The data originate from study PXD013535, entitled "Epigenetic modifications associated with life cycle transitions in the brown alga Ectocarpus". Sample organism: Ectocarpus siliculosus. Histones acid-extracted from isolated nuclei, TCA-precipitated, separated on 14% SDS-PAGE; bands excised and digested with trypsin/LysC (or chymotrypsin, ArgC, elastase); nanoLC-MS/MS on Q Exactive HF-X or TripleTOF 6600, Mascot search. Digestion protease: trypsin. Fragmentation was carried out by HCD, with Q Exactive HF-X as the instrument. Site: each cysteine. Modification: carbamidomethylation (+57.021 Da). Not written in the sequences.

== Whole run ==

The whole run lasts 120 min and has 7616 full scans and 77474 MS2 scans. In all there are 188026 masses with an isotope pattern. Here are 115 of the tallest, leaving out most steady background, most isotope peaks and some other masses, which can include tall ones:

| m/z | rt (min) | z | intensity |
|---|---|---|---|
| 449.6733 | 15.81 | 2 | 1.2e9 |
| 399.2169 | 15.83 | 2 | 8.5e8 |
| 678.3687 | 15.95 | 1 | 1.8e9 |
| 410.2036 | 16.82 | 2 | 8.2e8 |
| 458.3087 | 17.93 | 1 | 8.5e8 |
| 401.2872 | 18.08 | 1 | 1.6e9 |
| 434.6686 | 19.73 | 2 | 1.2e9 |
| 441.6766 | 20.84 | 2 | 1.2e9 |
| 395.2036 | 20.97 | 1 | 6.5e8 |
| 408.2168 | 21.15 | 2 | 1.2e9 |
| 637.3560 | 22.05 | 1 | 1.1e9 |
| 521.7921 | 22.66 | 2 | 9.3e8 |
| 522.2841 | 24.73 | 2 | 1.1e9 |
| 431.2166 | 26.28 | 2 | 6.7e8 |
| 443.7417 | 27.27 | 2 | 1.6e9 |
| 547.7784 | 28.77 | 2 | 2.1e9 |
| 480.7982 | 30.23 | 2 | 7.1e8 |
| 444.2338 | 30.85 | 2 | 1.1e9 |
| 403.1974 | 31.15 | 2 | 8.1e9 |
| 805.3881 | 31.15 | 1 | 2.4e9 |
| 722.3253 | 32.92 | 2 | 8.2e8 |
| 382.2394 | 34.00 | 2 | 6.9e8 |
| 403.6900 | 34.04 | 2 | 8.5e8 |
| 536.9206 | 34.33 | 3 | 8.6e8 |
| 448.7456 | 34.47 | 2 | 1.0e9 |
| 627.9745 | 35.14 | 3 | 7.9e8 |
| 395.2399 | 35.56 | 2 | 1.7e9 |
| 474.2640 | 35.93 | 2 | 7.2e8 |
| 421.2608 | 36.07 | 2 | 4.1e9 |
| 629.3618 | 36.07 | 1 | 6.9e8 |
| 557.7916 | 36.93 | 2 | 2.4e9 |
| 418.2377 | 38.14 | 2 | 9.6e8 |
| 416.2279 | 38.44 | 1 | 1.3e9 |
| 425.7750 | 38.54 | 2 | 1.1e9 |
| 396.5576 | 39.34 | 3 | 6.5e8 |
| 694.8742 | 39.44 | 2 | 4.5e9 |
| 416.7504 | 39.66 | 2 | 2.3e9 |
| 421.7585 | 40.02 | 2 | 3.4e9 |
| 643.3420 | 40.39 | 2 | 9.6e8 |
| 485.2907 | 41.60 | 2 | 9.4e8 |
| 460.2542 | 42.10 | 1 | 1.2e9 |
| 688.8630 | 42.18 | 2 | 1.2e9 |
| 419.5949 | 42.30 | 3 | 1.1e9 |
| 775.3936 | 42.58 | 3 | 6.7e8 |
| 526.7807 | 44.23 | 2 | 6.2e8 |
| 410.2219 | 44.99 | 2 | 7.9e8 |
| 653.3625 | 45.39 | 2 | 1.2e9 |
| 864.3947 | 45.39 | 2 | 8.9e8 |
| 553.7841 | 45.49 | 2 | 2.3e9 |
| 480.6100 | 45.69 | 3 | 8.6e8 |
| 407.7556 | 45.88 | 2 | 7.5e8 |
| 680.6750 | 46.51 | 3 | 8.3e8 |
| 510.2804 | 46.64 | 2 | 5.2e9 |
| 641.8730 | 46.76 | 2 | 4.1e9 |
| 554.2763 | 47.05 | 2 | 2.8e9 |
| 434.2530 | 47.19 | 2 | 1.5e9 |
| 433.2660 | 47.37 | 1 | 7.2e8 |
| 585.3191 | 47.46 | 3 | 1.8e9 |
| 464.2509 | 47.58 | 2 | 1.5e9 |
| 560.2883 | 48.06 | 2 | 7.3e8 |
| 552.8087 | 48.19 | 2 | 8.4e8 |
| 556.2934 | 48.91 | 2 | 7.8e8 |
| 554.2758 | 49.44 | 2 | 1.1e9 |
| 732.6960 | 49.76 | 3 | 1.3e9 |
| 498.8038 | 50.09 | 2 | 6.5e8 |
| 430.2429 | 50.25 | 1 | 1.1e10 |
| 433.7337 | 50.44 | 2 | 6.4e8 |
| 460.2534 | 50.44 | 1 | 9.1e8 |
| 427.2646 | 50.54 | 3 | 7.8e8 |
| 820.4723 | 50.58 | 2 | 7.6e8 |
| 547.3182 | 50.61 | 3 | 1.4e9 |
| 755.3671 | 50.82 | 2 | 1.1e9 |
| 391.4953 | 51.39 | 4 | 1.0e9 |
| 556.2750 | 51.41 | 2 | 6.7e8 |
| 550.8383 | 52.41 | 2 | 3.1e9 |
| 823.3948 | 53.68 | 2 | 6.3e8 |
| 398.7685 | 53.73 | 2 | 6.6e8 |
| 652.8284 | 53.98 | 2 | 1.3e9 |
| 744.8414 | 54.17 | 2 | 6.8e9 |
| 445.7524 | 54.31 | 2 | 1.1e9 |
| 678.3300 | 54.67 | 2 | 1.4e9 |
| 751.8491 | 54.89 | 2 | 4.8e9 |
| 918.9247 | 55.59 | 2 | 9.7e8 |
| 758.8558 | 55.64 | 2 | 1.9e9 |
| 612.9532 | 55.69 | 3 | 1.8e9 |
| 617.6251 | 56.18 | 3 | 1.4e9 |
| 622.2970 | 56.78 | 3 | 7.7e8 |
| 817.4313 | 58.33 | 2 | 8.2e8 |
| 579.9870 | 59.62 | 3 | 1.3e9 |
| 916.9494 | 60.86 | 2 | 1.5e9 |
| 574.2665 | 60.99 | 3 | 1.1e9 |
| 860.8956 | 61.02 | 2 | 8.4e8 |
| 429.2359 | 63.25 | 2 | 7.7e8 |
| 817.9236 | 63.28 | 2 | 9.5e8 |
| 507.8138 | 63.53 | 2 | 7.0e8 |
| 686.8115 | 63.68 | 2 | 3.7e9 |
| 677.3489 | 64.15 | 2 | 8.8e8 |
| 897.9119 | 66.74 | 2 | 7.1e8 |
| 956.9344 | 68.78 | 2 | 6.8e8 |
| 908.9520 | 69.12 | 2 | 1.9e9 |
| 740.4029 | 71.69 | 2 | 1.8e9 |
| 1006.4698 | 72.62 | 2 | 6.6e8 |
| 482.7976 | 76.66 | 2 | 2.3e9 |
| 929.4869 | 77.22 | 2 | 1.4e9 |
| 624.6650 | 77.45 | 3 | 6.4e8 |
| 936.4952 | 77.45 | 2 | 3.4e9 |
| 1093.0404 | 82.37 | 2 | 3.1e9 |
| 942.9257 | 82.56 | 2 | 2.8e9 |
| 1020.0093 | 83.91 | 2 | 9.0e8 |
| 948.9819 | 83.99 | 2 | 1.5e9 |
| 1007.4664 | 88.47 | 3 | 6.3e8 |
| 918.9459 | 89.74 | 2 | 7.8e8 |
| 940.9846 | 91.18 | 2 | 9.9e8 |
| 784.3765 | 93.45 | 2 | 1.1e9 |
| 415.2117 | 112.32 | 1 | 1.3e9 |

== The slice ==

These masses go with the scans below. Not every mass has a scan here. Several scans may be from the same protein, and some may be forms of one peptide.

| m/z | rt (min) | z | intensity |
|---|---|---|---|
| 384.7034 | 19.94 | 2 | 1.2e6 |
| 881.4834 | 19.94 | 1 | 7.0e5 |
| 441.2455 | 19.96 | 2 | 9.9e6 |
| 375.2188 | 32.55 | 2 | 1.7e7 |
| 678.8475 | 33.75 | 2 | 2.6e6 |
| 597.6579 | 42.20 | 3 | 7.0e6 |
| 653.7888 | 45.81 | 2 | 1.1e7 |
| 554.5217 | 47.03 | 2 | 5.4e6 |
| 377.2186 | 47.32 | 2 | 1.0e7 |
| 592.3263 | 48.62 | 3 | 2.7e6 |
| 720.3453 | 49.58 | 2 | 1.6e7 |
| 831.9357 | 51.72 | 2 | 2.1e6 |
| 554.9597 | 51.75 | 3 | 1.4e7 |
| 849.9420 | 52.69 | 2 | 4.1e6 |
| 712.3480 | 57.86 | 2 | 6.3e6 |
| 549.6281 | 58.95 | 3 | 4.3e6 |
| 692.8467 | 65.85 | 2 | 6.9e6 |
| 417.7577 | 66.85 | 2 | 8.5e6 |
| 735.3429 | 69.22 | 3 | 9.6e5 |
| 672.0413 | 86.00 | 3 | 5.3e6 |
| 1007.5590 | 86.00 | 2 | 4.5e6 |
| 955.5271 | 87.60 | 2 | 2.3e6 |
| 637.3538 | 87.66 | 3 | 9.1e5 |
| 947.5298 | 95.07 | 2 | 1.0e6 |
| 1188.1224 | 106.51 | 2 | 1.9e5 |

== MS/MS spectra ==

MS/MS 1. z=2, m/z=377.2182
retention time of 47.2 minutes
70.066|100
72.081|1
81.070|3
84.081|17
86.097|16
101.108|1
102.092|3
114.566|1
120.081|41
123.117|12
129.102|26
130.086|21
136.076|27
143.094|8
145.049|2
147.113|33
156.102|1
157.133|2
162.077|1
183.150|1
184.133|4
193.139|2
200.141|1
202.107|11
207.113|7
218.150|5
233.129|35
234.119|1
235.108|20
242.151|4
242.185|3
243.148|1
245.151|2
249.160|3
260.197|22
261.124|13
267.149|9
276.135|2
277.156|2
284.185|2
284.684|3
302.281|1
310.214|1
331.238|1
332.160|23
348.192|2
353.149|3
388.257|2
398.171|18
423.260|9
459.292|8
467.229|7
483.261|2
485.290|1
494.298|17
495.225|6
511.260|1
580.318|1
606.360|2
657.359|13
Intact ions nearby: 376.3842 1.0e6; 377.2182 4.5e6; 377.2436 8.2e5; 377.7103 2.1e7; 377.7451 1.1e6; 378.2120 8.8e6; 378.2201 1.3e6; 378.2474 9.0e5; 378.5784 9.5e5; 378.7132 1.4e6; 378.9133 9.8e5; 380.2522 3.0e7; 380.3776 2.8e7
Fragment assignments:
147.113	y1 +K
218.150	y2 +A
331.238	y3 +L
388.257	y4 +G
459.292	y5 +A
606.360	y6 +F
129.102	y1-H2O
130.086	y1-NH3
200.141	y2-H2O
267.149	a2
242.151	AGL internal
276.135	FAG internal
84.081	imm. K-NH3
86.097	imm. L/I
101.108	imm. K
120.081	imm. F
Peptide matches:
#1 FFAGLAK, probability 99%
Protein: Amino acid transporter transmembrane domain-containing protein (Esi_0139_0010, D7FJZ0)

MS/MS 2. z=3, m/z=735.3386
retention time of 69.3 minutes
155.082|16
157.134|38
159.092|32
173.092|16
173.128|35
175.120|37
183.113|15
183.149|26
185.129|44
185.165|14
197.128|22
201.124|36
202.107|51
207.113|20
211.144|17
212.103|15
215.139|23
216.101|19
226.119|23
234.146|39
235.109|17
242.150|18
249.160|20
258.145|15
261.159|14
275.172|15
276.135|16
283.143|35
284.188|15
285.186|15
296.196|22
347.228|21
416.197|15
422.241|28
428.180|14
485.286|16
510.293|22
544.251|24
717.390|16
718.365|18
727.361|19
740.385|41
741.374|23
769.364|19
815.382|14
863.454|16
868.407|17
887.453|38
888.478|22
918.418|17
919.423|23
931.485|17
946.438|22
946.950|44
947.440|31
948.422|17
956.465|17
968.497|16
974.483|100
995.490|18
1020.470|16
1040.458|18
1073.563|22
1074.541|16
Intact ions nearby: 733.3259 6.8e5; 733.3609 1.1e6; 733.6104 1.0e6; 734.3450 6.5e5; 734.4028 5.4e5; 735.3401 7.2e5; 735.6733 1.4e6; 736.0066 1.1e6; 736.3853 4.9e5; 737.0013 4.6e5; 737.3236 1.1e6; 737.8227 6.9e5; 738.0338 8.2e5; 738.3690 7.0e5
Fragment assignments:
234.146	y2 +SK
347.228	y3 +I
510.293	y4 +Y
740.385	y6 +TE
887.453	y7 +F
974.483	y8 +S
1073.563	y9 +V
185.129	b2 +AL
416.197	b4 +AC
544.251	b6 +AG
769.364	b8 +PQ
956.465	y8-H2O
157.134	a2
741.374	a8
226.119	AGP internal
283.143	GPQ internal
428.180	PQSD internal
Peptide matches:
#1 ALACAGPQSDCVSFTEYISK, probability 99%
Protein: Proteasome subunit beta (Esi_0014_0173, D8LF06)

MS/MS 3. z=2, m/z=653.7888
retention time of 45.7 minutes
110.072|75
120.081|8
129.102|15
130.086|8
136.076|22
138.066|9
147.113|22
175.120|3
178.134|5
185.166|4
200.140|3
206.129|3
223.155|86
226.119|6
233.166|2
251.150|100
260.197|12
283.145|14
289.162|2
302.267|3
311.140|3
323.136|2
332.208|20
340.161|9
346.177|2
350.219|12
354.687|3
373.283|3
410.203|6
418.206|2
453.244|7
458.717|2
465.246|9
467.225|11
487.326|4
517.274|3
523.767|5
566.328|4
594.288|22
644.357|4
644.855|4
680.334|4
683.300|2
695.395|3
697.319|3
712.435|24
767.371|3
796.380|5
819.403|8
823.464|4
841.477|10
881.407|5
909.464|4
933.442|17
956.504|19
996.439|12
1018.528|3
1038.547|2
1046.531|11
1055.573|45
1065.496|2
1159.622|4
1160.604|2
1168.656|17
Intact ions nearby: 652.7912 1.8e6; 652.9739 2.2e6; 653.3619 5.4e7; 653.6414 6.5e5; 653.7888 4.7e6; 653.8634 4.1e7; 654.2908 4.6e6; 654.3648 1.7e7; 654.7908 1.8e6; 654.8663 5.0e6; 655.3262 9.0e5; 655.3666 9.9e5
Fragment assignments:
175.120	y1 +R
289.162	y3 +GG
418.206	y4 +E
517.274	y5 +V
680.334	y6 +Y
767.371	y7 +S
881.407	y8 +N
996.439	y9 +D
311.140	b2 +YF
283.145	a2
120.081	imm. F
136.076	imm. Y
Peptide matches:
#1 YFDNSYVEGGR, probability 90%
Protein: Amino acid transporter transmembrane domain-containing protein (Esi_0139_0010, D7FJZ0)
Apparently also in the isolation window: HLVDEPQNLIK, charge 2, m/z 653.36; its peaks: y1 147.113, b2 251.150, y2 260.197, b3 350.219, y3 373.283, b4 465.246, y4 487.326, b5 594.288, y6 712.435, b7 819.403, y7 841.477, b8 933.442, y8 956.504, b9 1046.531, y9 1055.573, y10 1168.656

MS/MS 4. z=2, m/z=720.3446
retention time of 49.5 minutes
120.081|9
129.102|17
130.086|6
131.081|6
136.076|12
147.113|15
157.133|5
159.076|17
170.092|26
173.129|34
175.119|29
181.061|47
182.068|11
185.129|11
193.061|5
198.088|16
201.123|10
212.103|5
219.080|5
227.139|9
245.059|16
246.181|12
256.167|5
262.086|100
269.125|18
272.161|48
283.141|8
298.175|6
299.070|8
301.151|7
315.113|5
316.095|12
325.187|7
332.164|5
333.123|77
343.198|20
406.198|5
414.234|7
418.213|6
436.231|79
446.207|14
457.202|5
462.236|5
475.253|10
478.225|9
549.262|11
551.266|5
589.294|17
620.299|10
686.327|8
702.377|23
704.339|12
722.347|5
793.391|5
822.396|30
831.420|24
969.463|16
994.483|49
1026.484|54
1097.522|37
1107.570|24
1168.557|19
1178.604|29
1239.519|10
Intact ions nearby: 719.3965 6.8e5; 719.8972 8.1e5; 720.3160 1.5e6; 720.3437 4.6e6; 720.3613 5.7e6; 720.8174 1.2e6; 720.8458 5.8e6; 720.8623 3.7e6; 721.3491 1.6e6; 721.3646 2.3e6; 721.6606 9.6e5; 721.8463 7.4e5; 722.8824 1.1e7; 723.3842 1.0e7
Fragment assignments:
147.113	y1 +K
246.181	y2 +V
475.253	y4 +ND
589.294	y5 +N
702.377	y6 +L
831.420	y7 +E
994.483	y8 +Y
1107.570	y9 +L
1178.604	y10 +A
262.086	b2 +NM(ox)
333.123	b3 +A
446.207	b4 +L
129.102	y1-H2O
130.086	y1-NH3
343.198	y3-H2O
198.088	b2-CH4SO
245.059	b2-NH3
269.125	b3-CH4SO
315.113	b3-H2O
316.095	b3-NH3
418.213	a4
332.164	M(ox)AL internal
406.198	LYE internal
457.202	LNND internal
136.076	imm. Y
Peptide matches:
#1 NM(ox)ALYELNNDVK, probability 99%
Protein: Proteasome subunit beta (Esi_0014_0173, D8LF06)
Apparently also in the isolation window: SALAAGFTTAASTDR, charge 2, m/z 720.36; its peaks: b2 159.076, y1 175.119, b3 272.161, b5 414.234, y4 478.225, y5 549.262, y6 620.299, y8 822.396, y9 969.463, y10 1026.484, y11 1097.522, y12 1168.557

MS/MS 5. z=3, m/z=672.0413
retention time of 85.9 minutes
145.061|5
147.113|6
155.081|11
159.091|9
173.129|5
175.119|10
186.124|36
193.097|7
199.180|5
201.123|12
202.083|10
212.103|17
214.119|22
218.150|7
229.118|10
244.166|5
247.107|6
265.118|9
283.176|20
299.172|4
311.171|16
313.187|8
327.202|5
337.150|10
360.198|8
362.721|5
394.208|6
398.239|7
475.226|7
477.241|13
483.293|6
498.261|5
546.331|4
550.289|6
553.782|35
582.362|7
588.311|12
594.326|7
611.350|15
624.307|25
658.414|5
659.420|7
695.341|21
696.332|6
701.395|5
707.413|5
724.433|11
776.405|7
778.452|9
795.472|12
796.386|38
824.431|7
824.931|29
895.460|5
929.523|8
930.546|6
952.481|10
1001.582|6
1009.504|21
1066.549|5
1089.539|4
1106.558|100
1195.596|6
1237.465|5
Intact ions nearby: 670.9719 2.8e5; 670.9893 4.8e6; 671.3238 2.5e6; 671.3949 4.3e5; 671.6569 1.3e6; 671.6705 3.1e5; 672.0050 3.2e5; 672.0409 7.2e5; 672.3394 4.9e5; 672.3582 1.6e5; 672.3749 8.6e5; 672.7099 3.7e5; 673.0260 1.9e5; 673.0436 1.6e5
Fragment assignments:
175.119	y1 +R
477.241	y4 +SQS
624.307	y5 +F
695.341	y6 +A
796.386	y7 +T
895.460	y8 +V
952.481	y9 +G
1009.504	y10 +G
1106.558	y11 +P
553.782	y11^2
214.119	b2 +NV
313.187	b3 +V
498.261	b6 +GAG
611.350	b7 +I
724.433	b8 +L
795.472	b9 +A
1089.539	y11-NH3
594.326	b7-NH3
707.413	b8-NH3
778.452	b9-NH3
186.124	a2
155.081	PG internal
173.129	VT-CO internal
201.123	VT internal
212.103	PGG internal
299.172	GAGI internal
311.171	PGGV internal
327.202	VVGA internal
Peptide matches:
#1 NVVGAGILAIPGGVTAFSQSR, probability 99%
Protein: Amino acid transporter transmembrane domain-containing protein (Esi_0139_0010, D7FJZ0)

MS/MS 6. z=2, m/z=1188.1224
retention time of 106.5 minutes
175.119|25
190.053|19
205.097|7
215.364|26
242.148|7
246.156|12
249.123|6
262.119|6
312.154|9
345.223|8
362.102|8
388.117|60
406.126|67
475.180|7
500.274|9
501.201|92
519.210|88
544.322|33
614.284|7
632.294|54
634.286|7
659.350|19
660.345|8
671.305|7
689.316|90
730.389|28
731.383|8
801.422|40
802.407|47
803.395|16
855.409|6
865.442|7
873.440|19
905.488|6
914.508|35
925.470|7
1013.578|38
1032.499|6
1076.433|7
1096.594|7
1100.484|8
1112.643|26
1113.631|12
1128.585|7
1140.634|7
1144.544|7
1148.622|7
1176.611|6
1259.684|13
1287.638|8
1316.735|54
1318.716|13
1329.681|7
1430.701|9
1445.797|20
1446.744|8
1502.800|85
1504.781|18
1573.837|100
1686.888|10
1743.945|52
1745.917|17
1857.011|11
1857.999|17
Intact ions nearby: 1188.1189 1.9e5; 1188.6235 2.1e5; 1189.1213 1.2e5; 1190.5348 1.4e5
Fragment assignments:
175.119	y1 +R
246.156	y2 +A
345.223	y3 +V
544.322	y5 +AQ
659.350	y6 +D
730.389	y7 +A
801.422	y8 +A
914.508	y9 +L
1013.578	y10 +V
1112.643	y11 +V
1316.735	y13 +GF
1445.797	y14 +E
1502.800	y15 +G
1573.837	y16 +A
1743.945	y18 +GI
1857.011	y19 +L
190.053	b1 +(ac)-M(ox)
406.126	b3 +DT
519.210	b4 +L
632.294	b5 +L
689.316	b6 +G
802.407	b7 +I
873.440	b8 +A
388.117	b3-H2O
501.201	b4-H2O
614.284	b5-H2O
671.305	b6-H2O
205.097	GF internal
242.148	GIA internal
1857.999	y19+i
Peptide matches:
#1 (ac)-M(ox)DTLLGIAGEGFVVLAADAQVAR, probability 99%
Protein: Proteasome subunit beta (Esi_0014_0173, D8LF06)

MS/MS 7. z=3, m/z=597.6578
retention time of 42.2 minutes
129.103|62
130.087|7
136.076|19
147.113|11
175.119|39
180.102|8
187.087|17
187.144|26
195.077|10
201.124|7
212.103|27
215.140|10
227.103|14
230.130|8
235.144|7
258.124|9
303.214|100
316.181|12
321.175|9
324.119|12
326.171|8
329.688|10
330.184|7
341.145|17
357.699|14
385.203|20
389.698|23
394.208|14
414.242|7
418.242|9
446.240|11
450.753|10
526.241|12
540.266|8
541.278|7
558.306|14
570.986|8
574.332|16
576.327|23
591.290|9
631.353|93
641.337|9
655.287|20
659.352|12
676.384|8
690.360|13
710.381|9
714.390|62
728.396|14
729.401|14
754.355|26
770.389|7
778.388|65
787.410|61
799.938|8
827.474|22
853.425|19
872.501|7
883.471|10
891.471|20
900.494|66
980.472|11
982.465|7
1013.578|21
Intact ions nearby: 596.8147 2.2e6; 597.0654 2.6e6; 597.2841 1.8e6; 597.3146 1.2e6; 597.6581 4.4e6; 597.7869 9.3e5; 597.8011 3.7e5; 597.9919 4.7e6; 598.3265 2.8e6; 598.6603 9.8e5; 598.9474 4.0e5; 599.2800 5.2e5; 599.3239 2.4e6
Fragment assignments:
175.119	y1 +R
303.214	y2 +K
418.242	y3 +D
574.332	y5 +GV
631.353	y6 +G
316.181	y6^2
778.388	y7 +M(ox)
389.698	y7^2
891.471	y8 +L
446.240	y8^2
558.306	b5
659.352	b6 +T
330.184	b6^2
787.410	b7 +Q
394.208	b7^2
900.494	b8 +L
450.753	b8^2
1013.578	b9 +L
714.390	y7-CH4SO
357.699	y7-CH4SO^2
827.474	y8-CH4SO
414.242	y8-CH4SO^2
541.278	b5-NH3
641.337	b6-H2O
321.175	b6-H2O^2
770.389	b7-NH3
385.203	b7-H2O^2
883.471	b8-NH3
872.501	a8
576.327	parent-CH4SO^3
Peptide matches:
#1 KGPFQTQLLM(ox)GGVDKR, probability 99%
Protein: Proteasome subunit beta (Esi_0014_0173, D8LF06)
Apparently also in the isolation window: NPEVVEGM(ox)FR, charge 2, m/z 597.28; its peaks: b2 212.103, b3 341.145, y4 526.241, y5 655.287, y6 754.355, y7 853.425, y8 982.465

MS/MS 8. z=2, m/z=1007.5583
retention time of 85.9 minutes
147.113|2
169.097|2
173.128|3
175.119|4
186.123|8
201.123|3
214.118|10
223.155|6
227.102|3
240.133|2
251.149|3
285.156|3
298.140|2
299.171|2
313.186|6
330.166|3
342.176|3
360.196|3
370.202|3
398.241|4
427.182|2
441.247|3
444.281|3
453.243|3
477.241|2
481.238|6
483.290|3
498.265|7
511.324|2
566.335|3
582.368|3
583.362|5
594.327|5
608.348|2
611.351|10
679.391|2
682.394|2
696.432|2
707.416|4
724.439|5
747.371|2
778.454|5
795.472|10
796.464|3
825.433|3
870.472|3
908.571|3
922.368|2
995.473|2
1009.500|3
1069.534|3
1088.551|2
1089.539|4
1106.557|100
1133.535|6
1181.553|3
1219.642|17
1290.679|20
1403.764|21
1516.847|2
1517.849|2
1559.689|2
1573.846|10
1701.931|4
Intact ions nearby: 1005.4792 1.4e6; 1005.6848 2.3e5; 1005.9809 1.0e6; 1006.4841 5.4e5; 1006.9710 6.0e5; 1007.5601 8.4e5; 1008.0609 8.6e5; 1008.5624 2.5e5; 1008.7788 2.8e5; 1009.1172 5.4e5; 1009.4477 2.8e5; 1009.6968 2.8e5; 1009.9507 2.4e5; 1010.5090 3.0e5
The same neutral mass as scan 5, in a different charge state and at about the same time. The peaks in common include that scan's b6, b7, b8, b9, y1, y4, y10 and y11.
Fragment assignments:
175.119	y1 +R
477.241	y4 +SQS
1009.500	y10
1106.557	y11 +P
1219.642	y12 +I
1290.679	y13 +A
1403.764	y14 +L
1516.847	y15 +I
1701.931	y18 +GAG
214.118	b2 +NV
313.186	b3 +V
441.247	b5 +GA
498.265	b6 +G
611.351	b7 +I
724.439	b8 +L
795.472	b9 +A
1088.551	y11-H2O
1089.539	y11-NH3
481.238	b6-NH3
594.327	b7-NH3
186.123	a2
173.128	VT-CO internal
201.123	VT internal
285.156	VGAG internal
299.171	GAGI internal
1517.849	y15+i
Peptide matches:
#1 NVVGAGILAIPGGVTAFSQSR, probability 99%
Protein: Amino acid transporter transmembrane domain-containing protein (Esi_0139_0010, D7FJZ0)

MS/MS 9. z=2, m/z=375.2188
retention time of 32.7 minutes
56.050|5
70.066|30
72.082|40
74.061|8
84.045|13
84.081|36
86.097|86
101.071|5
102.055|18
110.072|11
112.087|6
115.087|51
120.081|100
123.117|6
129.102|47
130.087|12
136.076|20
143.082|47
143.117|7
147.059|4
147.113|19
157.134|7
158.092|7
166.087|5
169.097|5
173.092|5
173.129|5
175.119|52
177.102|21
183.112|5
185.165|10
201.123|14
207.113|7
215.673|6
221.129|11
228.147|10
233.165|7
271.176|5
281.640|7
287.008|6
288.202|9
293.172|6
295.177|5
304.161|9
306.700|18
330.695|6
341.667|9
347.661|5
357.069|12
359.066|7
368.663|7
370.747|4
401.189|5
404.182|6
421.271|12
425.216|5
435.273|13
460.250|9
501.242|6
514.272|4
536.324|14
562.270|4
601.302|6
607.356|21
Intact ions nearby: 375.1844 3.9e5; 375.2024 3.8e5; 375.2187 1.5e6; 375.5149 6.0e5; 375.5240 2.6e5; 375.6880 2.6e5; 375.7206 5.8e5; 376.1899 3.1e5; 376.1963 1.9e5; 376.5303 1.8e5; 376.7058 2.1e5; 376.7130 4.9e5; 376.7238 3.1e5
Fragment assignments:
175.119	y1 +R
288.202	y2 +I
435.273	y3 +F
536.324	y4 +T
607.356	y5 +A
143.082	b2 +AA
158.092	y1-NH3
271.176	y2-NH3
295.177	y5-H2O^2
330.695	y6-H2O^2
115.087	a2
173.092	AT internal
74.061	imm. T
86.097	imm. L/I
112.087	imm. R-NH3
120.081	imm. F
Peptide matches:
#1 AAATFIR, probability 80%
Protein: Proteasome subunit beta (Esi_0014_0173, D8LF06), if the peptide is right

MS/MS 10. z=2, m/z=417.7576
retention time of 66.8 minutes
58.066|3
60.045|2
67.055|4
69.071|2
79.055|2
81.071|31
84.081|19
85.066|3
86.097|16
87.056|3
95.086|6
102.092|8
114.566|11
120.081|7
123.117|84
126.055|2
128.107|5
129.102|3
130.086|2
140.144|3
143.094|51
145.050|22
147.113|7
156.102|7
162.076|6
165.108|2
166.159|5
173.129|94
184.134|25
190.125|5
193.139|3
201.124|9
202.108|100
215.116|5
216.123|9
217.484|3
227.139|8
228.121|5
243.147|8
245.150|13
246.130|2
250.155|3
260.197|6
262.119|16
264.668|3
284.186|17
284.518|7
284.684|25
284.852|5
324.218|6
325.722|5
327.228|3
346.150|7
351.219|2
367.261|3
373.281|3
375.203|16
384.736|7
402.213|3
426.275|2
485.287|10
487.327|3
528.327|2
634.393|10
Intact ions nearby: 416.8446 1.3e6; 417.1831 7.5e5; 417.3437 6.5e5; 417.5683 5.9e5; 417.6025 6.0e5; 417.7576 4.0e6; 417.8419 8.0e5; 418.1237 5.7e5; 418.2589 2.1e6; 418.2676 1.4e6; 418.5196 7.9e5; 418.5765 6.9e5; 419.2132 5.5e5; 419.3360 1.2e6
Fragment assignments:
147.113	y1 +K
260.197	y2 +I
373.281	y3 +L
487.327	y4 +N
634.393	y5 +F
201.124	b2 +SI
129.102	y1-H2O
130.086	y1-NH3
60.045	a1
173.129	a2
375.203	IFN internal
84.081	imm. K-NH3
86.097	imm. L/I
87.056	imm. N
120.081	imm. F
Peptide matches:
#1 SIFNLIK, probability 80%
Protein: Amino acid transporter transmembrane domain-containing protein (Esi_0139_0010, D7FJZ0), if the peptide is right

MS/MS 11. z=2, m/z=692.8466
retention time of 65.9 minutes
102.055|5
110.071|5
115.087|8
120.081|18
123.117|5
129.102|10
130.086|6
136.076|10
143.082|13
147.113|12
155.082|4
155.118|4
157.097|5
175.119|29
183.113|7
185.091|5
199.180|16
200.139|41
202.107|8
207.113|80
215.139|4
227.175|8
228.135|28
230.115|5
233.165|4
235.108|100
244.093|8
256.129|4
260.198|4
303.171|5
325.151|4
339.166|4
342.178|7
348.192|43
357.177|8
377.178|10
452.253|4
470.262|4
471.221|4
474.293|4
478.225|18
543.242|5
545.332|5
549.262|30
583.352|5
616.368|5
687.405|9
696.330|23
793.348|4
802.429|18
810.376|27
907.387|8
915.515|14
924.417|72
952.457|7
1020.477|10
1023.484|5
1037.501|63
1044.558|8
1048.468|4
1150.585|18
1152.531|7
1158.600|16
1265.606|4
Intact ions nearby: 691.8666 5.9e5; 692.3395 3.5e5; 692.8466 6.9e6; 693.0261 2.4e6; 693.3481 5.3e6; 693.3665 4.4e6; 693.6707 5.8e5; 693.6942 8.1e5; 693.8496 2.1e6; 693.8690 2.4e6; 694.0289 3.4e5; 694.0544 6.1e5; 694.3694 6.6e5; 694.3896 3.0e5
Fragment assignments:
175.119	y1 +R
377.178	y3 +SD
478.225	y4 +T
549.262	y5 +A
696.330	y6 +F
810.376	y7 +N
924.417	y8 +N
1037.501	y9 +L
1150.585	y10 +I
235.108	b2 +SF
348.192	b3 +I
793.348	y7-NH3
907.387	y8-NH3
1020.477	y9-NH3
207.113	a2
199.180	IL-CO internal
227.175	IL internal
120.081	imm. F
Peptide matches:
#1 SFILNNFATSDR, probability 99%
Protein: Amino acid transporter transmembrane domain-containing protein (Esi_0139_0010, D7FJZ0)
Apparently also in the isolation window: NLNELDAAADVIK, charge 2, m/z 693.37; its peaks: y1 147.113, b2 228.135, y2 260.198, b3 342.178, b4 471.221, y4 474.293, y5 545.332, y6 616.368, y7 687.405, y8 802.429, y9 915.515, y10 1044.558, y11 1158.600

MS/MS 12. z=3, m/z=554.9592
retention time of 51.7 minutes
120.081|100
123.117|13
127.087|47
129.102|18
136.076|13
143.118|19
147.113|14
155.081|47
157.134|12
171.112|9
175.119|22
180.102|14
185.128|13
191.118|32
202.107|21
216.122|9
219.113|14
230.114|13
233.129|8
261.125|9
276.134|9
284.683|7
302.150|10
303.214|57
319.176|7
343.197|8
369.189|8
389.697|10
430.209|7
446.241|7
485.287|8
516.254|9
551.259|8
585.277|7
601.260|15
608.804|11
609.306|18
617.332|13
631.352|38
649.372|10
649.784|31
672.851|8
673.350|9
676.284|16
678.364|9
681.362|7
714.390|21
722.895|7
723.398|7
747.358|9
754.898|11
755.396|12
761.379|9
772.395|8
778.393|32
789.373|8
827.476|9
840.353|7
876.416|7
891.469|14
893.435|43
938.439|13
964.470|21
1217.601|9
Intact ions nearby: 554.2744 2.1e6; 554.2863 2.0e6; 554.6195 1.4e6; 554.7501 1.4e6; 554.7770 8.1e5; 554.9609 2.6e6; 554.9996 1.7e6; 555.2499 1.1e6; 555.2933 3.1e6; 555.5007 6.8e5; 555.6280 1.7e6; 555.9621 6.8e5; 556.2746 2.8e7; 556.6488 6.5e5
Compared with scan 7, this peptide measures about 128.10 Da lighter. Shared peaks include scan 7's y1, y2, y6, y7, y7^2, y8 and y8^2. Shifted by that mass: scan 7's b5 to 430.209 (b4 here), b8 to 772.395 (b7 here).
Fragment assignments:
175.119	y1 +R
303.214	y2 +K
631.352	y6
778.393	y7 +M(ox)
389.697	y7^2
891.469	y8 +L
446.241	y8^2
617.332	y11^2 +TQL
681.362	y12^2 +Q
754.898	y13^2 +F
155.081	b2 +GP
302.150	b3 +F
430.209	b4 +Q
772.395	b7 +TQL
714.390	y7-CH4SO
827.476	y8-CH4SO
672.851	y12-NH3^2
722.895	y13-CH4SO^2
127.087	a2
230.114	QT internal
261.125	LM(ox) internal
276.134	FQ internal
343.197	TQL internal
120.081	imm. F
673.350	y12-NH3^2+i
723.398	y13-CH4SO^2+i
755.396	y13^2+i
Peptide matches:
#1 GPFQTQLLM(ox)GGVDKR, probability 99%
Protein: Proteasome subunit beta (Esi_0014_0173, D8LF06)

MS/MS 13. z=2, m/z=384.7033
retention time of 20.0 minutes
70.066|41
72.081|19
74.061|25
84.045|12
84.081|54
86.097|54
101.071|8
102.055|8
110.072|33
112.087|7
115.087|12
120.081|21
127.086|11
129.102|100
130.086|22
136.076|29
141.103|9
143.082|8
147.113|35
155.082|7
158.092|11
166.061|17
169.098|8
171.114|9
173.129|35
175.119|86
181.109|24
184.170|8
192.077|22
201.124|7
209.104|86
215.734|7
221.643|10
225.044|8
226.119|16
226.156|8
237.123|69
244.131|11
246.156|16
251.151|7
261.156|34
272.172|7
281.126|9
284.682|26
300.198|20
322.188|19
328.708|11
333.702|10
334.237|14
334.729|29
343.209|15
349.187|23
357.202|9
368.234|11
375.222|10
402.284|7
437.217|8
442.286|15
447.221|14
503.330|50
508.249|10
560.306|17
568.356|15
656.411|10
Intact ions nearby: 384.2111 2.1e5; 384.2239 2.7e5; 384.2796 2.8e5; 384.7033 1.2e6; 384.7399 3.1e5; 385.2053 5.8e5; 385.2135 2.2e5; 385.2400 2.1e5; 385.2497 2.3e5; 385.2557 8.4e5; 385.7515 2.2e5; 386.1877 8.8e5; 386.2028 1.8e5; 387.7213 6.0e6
Fragment assignments:
147.113	y1 +K
261.156	y2 +N
447.221	y4 +AD
560.306	y5 +L
349.187	y6^2 +H
209.104	b2 +AH
322.188	b3 +L
508.249	b5 +AD
129.102	y1-H2O
130.086	y1-NH3
244.131	y2-NH3
181.109	a2
437.217	HLAD internal
84.081	imm. K-NH3
86.097	imm. L/I
110.072	imm. H
Peptide matches:
#1 AHLADNK, probability 98%
Protein: Proteasome subunit beta (Esi_0014_0173, D8LF06)

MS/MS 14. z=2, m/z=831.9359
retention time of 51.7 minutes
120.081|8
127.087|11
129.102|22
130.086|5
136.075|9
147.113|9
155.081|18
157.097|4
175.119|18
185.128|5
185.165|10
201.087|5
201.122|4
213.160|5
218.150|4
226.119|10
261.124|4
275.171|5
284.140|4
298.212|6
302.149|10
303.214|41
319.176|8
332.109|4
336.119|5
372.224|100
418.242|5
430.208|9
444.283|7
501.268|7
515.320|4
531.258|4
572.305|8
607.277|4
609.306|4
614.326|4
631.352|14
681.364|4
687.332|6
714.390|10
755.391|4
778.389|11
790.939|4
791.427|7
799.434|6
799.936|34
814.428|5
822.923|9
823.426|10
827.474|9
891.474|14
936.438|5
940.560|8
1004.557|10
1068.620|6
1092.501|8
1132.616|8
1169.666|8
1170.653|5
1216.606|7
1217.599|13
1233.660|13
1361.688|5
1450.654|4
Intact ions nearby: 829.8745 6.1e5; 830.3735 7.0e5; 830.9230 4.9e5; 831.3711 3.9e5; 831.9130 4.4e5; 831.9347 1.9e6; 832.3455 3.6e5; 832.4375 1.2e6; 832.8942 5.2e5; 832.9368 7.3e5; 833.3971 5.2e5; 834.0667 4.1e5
The same neutral mass as scan 12, in a different charge state and at about the same time. Recurring here: scan 12's b3, b4, y1, y2, y6, y7, y8 and y12^2.
Fragment assignments:
175.119	y1 +R
303.214	y2 +K
418.242	y3 +D
631.352	y6 +GGV
778.389	y7 +M(ox)
891.474	y8 +L
1004.557	y9 +L
1132.616	y10 +Q
1233.660	y11 +T
681.364	y12^2 +Q
155.081	b2 +GP
302.149	b3 +F
430.208	b4 +Q
531.258	b5 +T
614.326	y6-NH3
714.390	y7-CH4SO
827.474	y8-CH4SO
940.560	y9-CH4SO
1068.620	y10-CH4SO
1169.666	y11-CH4SO
284.140	b3-H2O
127.087	a2
799.936	parent-CH4SO^2
822.923	parent-H2O^2
823.426	parent-NH3^2
120.081	imm. F
Peptide matches:
#1 GPFQTQLLM(ox)GGVDKR, probability 99%
Protein: Proteasome subunit beta (Esi_0014_0173, D8LF06)

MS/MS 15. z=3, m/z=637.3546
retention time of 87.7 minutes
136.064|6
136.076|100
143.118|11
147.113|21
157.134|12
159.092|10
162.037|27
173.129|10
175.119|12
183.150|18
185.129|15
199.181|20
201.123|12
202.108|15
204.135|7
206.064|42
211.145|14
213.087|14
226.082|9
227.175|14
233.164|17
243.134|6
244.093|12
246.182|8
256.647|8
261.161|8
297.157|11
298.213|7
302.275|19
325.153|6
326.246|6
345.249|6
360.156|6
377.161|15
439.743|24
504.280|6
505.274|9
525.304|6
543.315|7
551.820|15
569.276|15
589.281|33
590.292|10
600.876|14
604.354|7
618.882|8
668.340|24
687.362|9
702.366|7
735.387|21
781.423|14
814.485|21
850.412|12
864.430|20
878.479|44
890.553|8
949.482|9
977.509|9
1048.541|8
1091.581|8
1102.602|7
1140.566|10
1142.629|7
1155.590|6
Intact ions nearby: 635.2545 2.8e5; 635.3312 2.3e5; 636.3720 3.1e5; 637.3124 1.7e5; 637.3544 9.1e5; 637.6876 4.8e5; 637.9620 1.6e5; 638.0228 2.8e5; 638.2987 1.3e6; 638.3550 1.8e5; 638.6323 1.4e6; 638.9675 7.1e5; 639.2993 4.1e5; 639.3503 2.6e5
Fragment assignments:
147.113	y1 +K
569.276	y5
668.340	y6 +V
781.423	y7 +L
878.479	y8 +P
439.743	y8^2
1155.590	y11 +GGY
185.129	b2 +LA
298.213	b3 +I
543.315	b6 +ASS
201.123	y2-NH3
505.274	y5-CH4SO
814.485	y8-CH4SO
525.304	b6-H2O
157.134	a2
136.076	imm. Y
Peptide matches:
#1 LAIASSIVGGYPLVFM(ox)GAK, probability 99%
Protein: Amino acid transporter transmembrane domain-containing protein (Esi_0139_0010, D7FJZ0)

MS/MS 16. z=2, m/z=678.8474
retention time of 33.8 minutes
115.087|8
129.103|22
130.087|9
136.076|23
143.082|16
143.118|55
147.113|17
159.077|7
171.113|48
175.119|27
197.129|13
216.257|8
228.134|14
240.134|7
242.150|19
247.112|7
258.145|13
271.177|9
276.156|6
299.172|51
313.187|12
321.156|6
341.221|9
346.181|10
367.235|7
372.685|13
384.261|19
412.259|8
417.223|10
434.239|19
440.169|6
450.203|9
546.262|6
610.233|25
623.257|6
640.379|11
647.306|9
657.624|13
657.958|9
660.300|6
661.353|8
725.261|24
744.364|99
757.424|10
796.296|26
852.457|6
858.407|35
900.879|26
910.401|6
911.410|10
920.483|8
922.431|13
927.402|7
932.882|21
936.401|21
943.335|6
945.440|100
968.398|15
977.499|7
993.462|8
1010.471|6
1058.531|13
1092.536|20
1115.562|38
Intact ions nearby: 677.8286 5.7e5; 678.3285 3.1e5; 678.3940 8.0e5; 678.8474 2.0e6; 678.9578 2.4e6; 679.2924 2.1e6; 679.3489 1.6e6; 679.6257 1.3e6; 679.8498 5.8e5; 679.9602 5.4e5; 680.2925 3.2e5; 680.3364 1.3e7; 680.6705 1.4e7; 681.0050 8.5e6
Fragment assignments:
175.119	y1 +R
417.223	y3 +NQ
546.262	y4 +E
647.306	y5 +T
744.364	y6 +P
372.685	y6^2
858.407	y7 +N
945.440	y8 +S
1058.531	y9 +I
1115.562	y10 +G
143.082	b2 +AA
242.150	b3 +V
299.172	b4 +G
412.259	b5 +I
115.087	a2
271.177	a4
384.261	a5
143.118	AV-CO internal
171.113	AV internal
228.134	AVG internal
240.134	GIS-H2O internal
258.145	GIS internal
341.221	AVGI internal
Peptide matches:
#1 AAVGISNPTENQR, probability 99%
Protein: Amino acid transporter transmembrane domain-containing protein (Esi_0139_0010, D7FJZ0)

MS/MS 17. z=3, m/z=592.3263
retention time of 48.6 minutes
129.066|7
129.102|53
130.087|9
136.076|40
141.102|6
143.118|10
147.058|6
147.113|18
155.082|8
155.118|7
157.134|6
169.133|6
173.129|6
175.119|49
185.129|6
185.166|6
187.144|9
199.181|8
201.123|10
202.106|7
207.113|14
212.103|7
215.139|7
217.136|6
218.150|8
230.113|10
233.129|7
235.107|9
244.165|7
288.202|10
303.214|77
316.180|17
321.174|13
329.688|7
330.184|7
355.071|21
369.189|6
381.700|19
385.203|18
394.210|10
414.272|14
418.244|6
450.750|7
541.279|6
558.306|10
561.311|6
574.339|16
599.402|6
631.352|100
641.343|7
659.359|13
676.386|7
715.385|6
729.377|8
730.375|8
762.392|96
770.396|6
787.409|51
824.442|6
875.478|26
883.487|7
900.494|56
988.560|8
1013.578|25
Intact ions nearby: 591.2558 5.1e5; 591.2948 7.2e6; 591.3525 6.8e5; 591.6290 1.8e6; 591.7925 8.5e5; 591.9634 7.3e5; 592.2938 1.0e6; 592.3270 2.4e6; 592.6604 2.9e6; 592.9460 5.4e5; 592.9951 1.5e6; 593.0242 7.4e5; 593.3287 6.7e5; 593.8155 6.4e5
Compared with scan 7, the neutral mass is about 15.99 Da lighter. Recurring here: that scan's b8, b8^2, b9, y1, y2, y3, y6 and y6^2. Shifted by that mass, divided by the ion's charge: that scan's y7 to 762.392, y7^2 to 381.700, y8 to 875.478.
Fragment assignments:
175.119	y1 +R
303.214	y2 +K
418.244	y3 +D
631.352	y6 +GGV
316.180	y6^2
762.392	y7 +M
381.700	y7^2
875.478	y8 +L
988.560	y9 +L
558.306	b5
787.409	b7 +TQ
394.210	b7^2
900.494	b8 +L
450.750	b8^2
1013.578	b9 +L
207.113	b4-NH3^2
541.279	b5-NH3
641.343	b6-H2O
321.174	b6-H2O^2
385.203	b7-H2O^2
155.082	GP internal
212.103	QT-H2O internal
230.113	QT internal
Peptide matches:
#1 KGPFQTQLLMGGVDKR, probability 99%
Protein: Proteasome subunit beta (Esi_0014_0173, D8LF06)

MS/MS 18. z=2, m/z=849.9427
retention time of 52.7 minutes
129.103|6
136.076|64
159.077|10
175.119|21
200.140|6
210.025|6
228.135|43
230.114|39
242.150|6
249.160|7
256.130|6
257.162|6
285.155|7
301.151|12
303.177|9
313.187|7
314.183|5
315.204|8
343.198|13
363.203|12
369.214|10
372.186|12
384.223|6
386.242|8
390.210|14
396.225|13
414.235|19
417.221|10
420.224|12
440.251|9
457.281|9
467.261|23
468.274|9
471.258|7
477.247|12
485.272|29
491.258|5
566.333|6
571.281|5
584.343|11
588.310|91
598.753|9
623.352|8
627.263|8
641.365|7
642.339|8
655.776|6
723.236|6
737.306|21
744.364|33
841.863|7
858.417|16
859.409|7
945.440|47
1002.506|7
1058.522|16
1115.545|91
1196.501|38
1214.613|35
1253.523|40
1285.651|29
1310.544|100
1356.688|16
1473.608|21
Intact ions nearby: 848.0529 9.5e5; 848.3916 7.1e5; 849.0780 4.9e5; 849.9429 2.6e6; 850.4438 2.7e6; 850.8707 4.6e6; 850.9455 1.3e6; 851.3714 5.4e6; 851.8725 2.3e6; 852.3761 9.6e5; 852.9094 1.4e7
Against scan 16, the neutral mass is about 342.19 Da heavier. The peaks in common include that scan's y1, y3, y6, y8, y9 and y10. Moved by the same mass: scan 16's b2 to 485.272 (b6 here), b3 to 584.343 (b7 here), b4 to 641.365 (b8 here).
Fragment assignments:
175.119	y1 +R
303.177	y2 +Q
417.221	y3 +N
744.364	y6 +PTE
945.440	y8 +SN
1058.522	y9 +I
1115.545	y10 +G
1214.613	y11 +V
1285.651	y12 +A
1356.688	y13 +A
159.077	b2 +TG
230.114	b3 +A
343.198	b4 +L
414.235	b5 +A
485.272	b6 +A
584.343	b7 +V
641.365	b8 +G
396.225	b5-H2O
467.261	b6-H2O
566.333	b7-H2O
623.352	b8-H2O
315.204	a4
386.242	a5
457.281	a6
228.135	AVG internal
242.150	GAL internal
313.187	GALA internal
372.186	GISN internal
Peptide matches:
#1 TGALAAVGISNPTENQR, probability 99%
Protein: Amino acid transporter transmembrane domain-containing protein (Esi_0139_0010, D7FJZ0)

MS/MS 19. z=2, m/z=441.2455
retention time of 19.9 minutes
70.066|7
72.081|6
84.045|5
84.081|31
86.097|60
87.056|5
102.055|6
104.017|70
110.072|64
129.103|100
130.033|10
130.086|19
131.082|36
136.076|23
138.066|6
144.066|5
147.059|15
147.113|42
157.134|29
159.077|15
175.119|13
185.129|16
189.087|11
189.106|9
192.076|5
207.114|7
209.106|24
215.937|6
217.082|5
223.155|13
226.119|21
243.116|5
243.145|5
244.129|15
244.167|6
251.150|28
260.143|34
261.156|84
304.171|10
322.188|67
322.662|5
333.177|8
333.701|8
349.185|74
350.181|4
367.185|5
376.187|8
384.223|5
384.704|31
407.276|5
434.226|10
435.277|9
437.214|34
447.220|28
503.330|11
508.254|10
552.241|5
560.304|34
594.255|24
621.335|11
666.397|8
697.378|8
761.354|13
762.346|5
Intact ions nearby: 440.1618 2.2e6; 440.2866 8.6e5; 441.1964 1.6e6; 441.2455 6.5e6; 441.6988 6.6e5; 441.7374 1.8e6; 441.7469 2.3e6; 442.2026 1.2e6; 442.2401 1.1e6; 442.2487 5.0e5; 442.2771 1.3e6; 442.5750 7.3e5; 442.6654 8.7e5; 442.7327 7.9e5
Relative to scan 13, the neutral mass is about 113.08 Da heavier. The two peak together, so the shorter may have broken off the longer in the ion source. The peaks in common include scan 13's y1, y2, y4, y5 and y6^2. Moved by the same mass: that scan's b2 to 322.188 (b3 here), b3 to 435.277 (b4 here), b5 to 621.335 (b6 here).
Fragment assignments:
147.113	y1 +K
261.156	y2 +N
376.187	y3 +D
447.220	y4 +A
560.304	y5 +L
349.185	y6^2 +H
384.704	y7^2 +A
185.129	b2 +IA
322.188	b3 +H
435.277	b4 +L
621.335	b6 +AD
129.103	y1-H2O
130.086	y1-NH3
243.145	y2-H2O
244.129	y2-NH3
157.134	a2
407.276	a4
209.106	AH internal
223.155	HL-CO internal
251.150	HL internal
437.214	HLAD internal
84.081	imm. K-NH3
86.097	imm. L/I
87.056	imm. N
110.072	imm. H
Peptide matches:
#1 IAHLADNK, probability 99%
Protein: Proteasome subunit beta (Esi_0014_0173, D8LF06)

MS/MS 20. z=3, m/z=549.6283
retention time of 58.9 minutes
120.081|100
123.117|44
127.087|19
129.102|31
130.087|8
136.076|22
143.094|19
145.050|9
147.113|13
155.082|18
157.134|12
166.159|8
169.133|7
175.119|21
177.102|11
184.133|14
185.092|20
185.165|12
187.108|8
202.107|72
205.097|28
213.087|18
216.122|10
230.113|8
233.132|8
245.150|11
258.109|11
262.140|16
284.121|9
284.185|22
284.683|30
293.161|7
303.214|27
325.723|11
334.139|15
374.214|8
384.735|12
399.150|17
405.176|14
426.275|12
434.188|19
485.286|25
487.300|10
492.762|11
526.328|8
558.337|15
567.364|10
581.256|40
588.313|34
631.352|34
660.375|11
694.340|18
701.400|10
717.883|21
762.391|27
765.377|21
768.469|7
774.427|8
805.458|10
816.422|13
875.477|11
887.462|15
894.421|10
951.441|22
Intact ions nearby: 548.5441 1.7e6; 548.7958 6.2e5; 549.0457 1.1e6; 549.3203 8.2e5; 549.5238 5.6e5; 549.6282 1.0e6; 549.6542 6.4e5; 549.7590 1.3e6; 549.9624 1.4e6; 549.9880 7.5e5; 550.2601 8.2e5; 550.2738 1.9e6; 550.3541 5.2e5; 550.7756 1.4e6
Compared with scan 12, the neutral mass is about 15.99 Da lighter. Shared peaks include scan 12's b2, y1, y2 and y6. Shifted by that mass: scan 12's y7 to 762.391, y8 to 875.477.
Fragment assignments:
175.119	y1 +R
303.214	y2 +K
631.352	y6
762.391	y7 +M
875.477	y8 +L
155.082	b2 +GP
127.087	a2
120.081	imm. F
Peptide matches:
#1 GPFQTQLLMGGVDKR, probability 90%
Protein: Proteasome subunit beta (Esi_0014_0173, D8LF06)

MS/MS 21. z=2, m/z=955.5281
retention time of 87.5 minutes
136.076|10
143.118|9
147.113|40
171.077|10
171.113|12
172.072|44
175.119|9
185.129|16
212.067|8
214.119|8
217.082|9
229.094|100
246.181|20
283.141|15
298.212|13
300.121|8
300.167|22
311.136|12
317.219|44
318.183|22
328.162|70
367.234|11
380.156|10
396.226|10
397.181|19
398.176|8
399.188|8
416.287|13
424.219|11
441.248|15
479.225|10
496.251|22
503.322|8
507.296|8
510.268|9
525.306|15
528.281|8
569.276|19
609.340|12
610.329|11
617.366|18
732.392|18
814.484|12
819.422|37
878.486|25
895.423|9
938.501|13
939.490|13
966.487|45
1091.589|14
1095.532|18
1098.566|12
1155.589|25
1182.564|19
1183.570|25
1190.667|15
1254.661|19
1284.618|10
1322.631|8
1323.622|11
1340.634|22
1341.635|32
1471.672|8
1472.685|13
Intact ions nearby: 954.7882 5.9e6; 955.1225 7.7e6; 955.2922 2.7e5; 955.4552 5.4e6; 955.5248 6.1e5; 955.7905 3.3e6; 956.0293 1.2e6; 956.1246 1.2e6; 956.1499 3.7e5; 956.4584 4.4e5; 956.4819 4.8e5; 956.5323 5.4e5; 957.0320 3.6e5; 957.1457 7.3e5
Same neutral mass as scan 15, at another charge and at about the same time. The peaks in common include scan 15's b2, b3, y1, y5, y8 and y11.
Fragment assignments:
147.113	y1 +K
569.276	y5
878.486	y8 +PLV
1098.566	y10 +GY
1155.589	y11 +G
1254.661	y12 +V
185.129	b2 +LA
298.212	b3 +I
814.484	y8-CH4SO
1091.589	y11-CH4SO
1190.667	y12-CH4SO
525.306	b6-H2O
136.076	imm. Y
Peptide matches:
#1 LAIASSIVGGYPLVFM(ox)GAK, probability 90%
Protein: Amino acid transporter transmembrane domain-containing protein (Esi_0139_0010, D7FJZ0)

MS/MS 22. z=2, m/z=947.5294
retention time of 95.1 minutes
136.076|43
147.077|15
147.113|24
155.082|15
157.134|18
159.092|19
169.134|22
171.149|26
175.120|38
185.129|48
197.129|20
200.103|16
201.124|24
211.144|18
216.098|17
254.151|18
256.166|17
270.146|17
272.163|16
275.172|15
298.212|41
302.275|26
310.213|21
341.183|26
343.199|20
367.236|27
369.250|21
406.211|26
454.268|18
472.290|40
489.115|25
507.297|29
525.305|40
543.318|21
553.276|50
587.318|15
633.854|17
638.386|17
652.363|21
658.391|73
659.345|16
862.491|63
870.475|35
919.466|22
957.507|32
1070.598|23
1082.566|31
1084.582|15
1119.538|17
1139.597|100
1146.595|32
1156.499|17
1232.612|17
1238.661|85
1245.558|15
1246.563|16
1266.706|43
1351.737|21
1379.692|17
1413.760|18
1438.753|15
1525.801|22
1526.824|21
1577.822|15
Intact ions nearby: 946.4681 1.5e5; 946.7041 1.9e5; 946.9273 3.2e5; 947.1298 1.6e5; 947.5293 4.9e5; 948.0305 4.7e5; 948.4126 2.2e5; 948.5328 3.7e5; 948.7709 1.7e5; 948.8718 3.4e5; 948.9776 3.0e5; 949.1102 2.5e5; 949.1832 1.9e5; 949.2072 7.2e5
Relative to scan 21, this peptide measures about 16.00 Da lighter. Shared peaks include that scan's b2, b3 and y1. Moved by the same mass: that scan's y5 to 553.276, y8 to 862.491, y10 to 1082.566, y11 to 1139.597, y12 to 1238.661.
Fragment assignments:
147.113	y1 +K
275.172	y3 +GA
406.211	y4 +M
553.276	y5 +F
862.491	y8 +PLV
1082.566	y10 +GY
1139.597	y11 +G
1238.661	y12 +V
1351.737	y13 +I
1438.753	y14 +S
1525.801	y15 +S
185.129	b2 +LA
298.212	b3 +I
369.250	b4 +A
543.318	b6 +SS
201.124	y2-NH3
525.305	b6-H2O
638.386	b7-H2O
157.134	a2
211.144	PL internal
254.151	IAS-H2O internal
256.166	AIA internal
272.163	IAS internal
310.213	PLV internal
343.199	AIAS internal
136.076	imm. Y
Peptide matches:
#1 LAIASSIVGGYPLVFMGAK, probability 99%
Protein: Amino acid transporter transmembrane domain-containing protein (Esi_0139_0010, D7FJZ0)

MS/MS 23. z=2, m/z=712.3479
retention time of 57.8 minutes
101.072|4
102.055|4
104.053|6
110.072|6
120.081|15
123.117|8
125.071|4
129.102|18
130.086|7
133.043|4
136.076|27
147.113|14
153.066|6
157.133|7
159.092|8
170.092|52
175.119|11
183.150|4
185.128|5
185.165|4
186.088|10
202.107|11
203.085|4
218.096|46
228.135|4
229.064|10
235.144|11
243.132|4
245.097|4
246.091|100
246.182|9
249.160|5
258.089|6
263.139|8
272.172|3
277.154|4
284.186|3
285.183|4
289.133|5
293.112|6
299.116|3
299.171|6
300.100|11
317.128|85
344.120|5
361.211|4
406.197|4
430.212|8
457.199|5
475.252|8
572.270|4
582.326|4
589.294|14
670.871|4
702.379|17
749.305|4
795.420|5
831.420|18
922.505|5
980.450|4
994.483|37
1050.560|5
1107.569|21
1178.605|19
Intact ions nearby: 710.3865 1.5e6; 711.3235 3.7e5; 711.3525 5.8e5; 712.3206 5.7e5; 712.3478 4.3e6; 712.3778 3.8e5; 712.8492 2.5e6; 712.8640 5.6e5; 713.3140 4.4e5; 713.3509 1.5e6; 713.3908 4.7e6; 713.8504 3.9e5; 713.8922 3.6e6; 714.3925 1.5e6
Compared with scan 4, the neutral mass is about 15.99 Da lighter. Shared peaks include that scan's y2, y4, y5, y6, y7, y8, y9 and y10. Moved by the same mass: scan 4's b2 to 246.091, b3 to 317.128, b4 to 430.212.
Fragment assignments:
147.113	y1 +K
246.182	y2 +V
361.211	y3 +D
475.252	y4 +N
589.294	y5 +N
702.379	y6 +L
831.420	y7 +E
994.483	y8 +Y
1107.569	y9 +L
1178.605	y10 +A
246.091	b2 +NM
317.128	b3 +A
430.212	b4 +L
129.102	y1-H2O
130.086	y1-NH3
572.270	y5-NH3
229.064	b2-NH3
299.116	b3-H2O
300.100	b3-NH3
218.096	a2
289.133	a3
157.133	AL-CO internal
185.128	AL internal
203.085	MA internal
228.135	LN internal
243.132	EL internal
249.160	LY-CO internal
277.154	LY internal
293.112	YE internal
344.120	NND internal
406.197	LYE internal
102.055	imm. E
104.053	imm. M
136.076	imm. Y
Peptide matches:
#1 NMALYELNNDVK, probability 99%
Protein: Proteasome subunit beta (Esi_0014_0173, D8LF06)

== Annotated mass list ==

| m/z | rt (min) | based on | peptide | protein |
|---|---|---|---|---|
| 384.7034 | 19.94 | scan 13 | AHLADNK | Proteasome subunit beta (D8LF06) |
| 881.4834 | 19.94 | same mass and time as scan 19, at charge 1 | IAHLADNK | Proteasome subunit beta (D8LF06) |
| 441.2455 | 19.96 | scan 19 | IAHLADNK | Proteasome subunit beta (D8LF06) |
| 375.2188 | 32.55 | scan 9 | AAATFIR (uncertain) | Proteasome subunit beta (D8LF06), if the peptide is right |
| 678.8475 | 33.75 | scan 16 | AAVGISNPTENQR | Amino acid transporter transmembrane domain-containing protein (D7FJZ0) |
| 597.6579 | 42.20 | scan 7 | KGPFQTQLLM(ox)GGVDKR | Proteasome subunit beta (D8LF06) |
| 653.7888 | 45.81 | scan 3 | YFDNSYVEGGR | Amino acid transporter transmembrane domain-containing protein (D7FJZ0) |
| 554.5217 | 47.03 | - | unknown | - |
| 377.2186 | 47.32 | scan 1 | FFAGLAK | Amino acid transporter transmembrane domain-containing protein (D7FJZ0) |
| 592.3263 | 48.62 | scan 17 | KGPFQTQLLMGGVDKR | Proteasome subunit beta (D8LF06) |
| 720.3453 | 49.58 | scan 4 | NM(ox)ALYELNNDVK | Proteasome subunit beta (D8LF06) |
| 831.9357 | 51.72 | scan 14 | GPFQTQLLM(ox)GGVDKR | Proteasome subunit beta (D8LF06) |
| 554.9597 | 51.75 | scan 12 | GPFQTQLLM(ox)GGVDKR | Proteasome subunit beta (D8LF06) |
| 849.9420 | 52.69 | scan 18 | TGALAAVGISNPTENQR | Amino acid transporter transmembrane domain-containing protein (D7FJZ0) |
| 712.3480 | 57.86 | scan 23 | NMALYELNNDVK | Proteasome subunit beta (D8LF06) |
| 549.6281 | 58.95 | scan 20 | GPFQTQLLMGGVDKR | Proteasome subunit beta (D8LF06) |
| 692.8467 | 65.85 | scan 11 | SFILNNFATSDR | Amino acid transporter transmembrane domain-containing protein (D7FJZ0) |
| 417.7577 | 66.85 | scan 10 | SIFNLIK (uncertain) | Amino acid transporter transmembrane domain-containing protein (D7FJZ0), if the peptide is right |
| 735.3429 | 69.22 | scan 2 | ALACAGPQSDCVSFTEYISK | Proteasome subunit beta (D8LF06) |
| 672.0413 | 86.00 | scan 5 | NVVGAGILAIPGGVTAFSQSR | Amino acid transporter transmembrane domain-containing protein (D7FJZ0) |
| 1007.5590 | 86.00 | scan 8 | NVVGAGILAIPGGVTAFSQSR | Amino acid transporter transmembrane domain-containing protein (D7FJZ0) |
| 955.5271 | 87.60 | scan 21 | LAIASSIVGGYPLVFM(ox)GAK | Amino acid transporter transmembrane domain-containing protein (D7FJZ0) |
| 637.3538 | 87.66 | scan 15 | LAIASSIVGGYPLVFM(ox)GAK | Amino acid transporter transmembrane domain-containing protein (D7FJZ0) |
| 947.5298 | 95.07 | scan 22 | LAIASSIVGGYPLVFMGAK | Amino acid transporter transmembrane domain-containing protein (D7FJZ0) |
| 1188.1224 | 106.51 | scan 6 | (ac)-M(ox)DTLLGIAGEGFVVLAADAQVAR | Proteasome subunit beta (D8LF06) |

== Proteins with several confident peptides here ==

- Scans 1, 3, 5, 8, 11, 15, 16, 18, 21 and 22: 7 peptides of Amino acid transporter transmembrane domain-containing protein (Esi_0139_0010, D7FJZ0). These scans cover residues 77-97, 234-251, 331-342 and 349-384 of its 478 residues. Scan 10 may belong here too.
- Scans 2, 4, 6, 7, 12, 13, 14, 17, 19, 20 and 23: 7 peptides of Proteasome subunit beta (Esi_0014_0173, D8LF06). These scans cover residues 1-23, 35-74 and 94-109 of its 218 residues. Scan 9 may belong here too.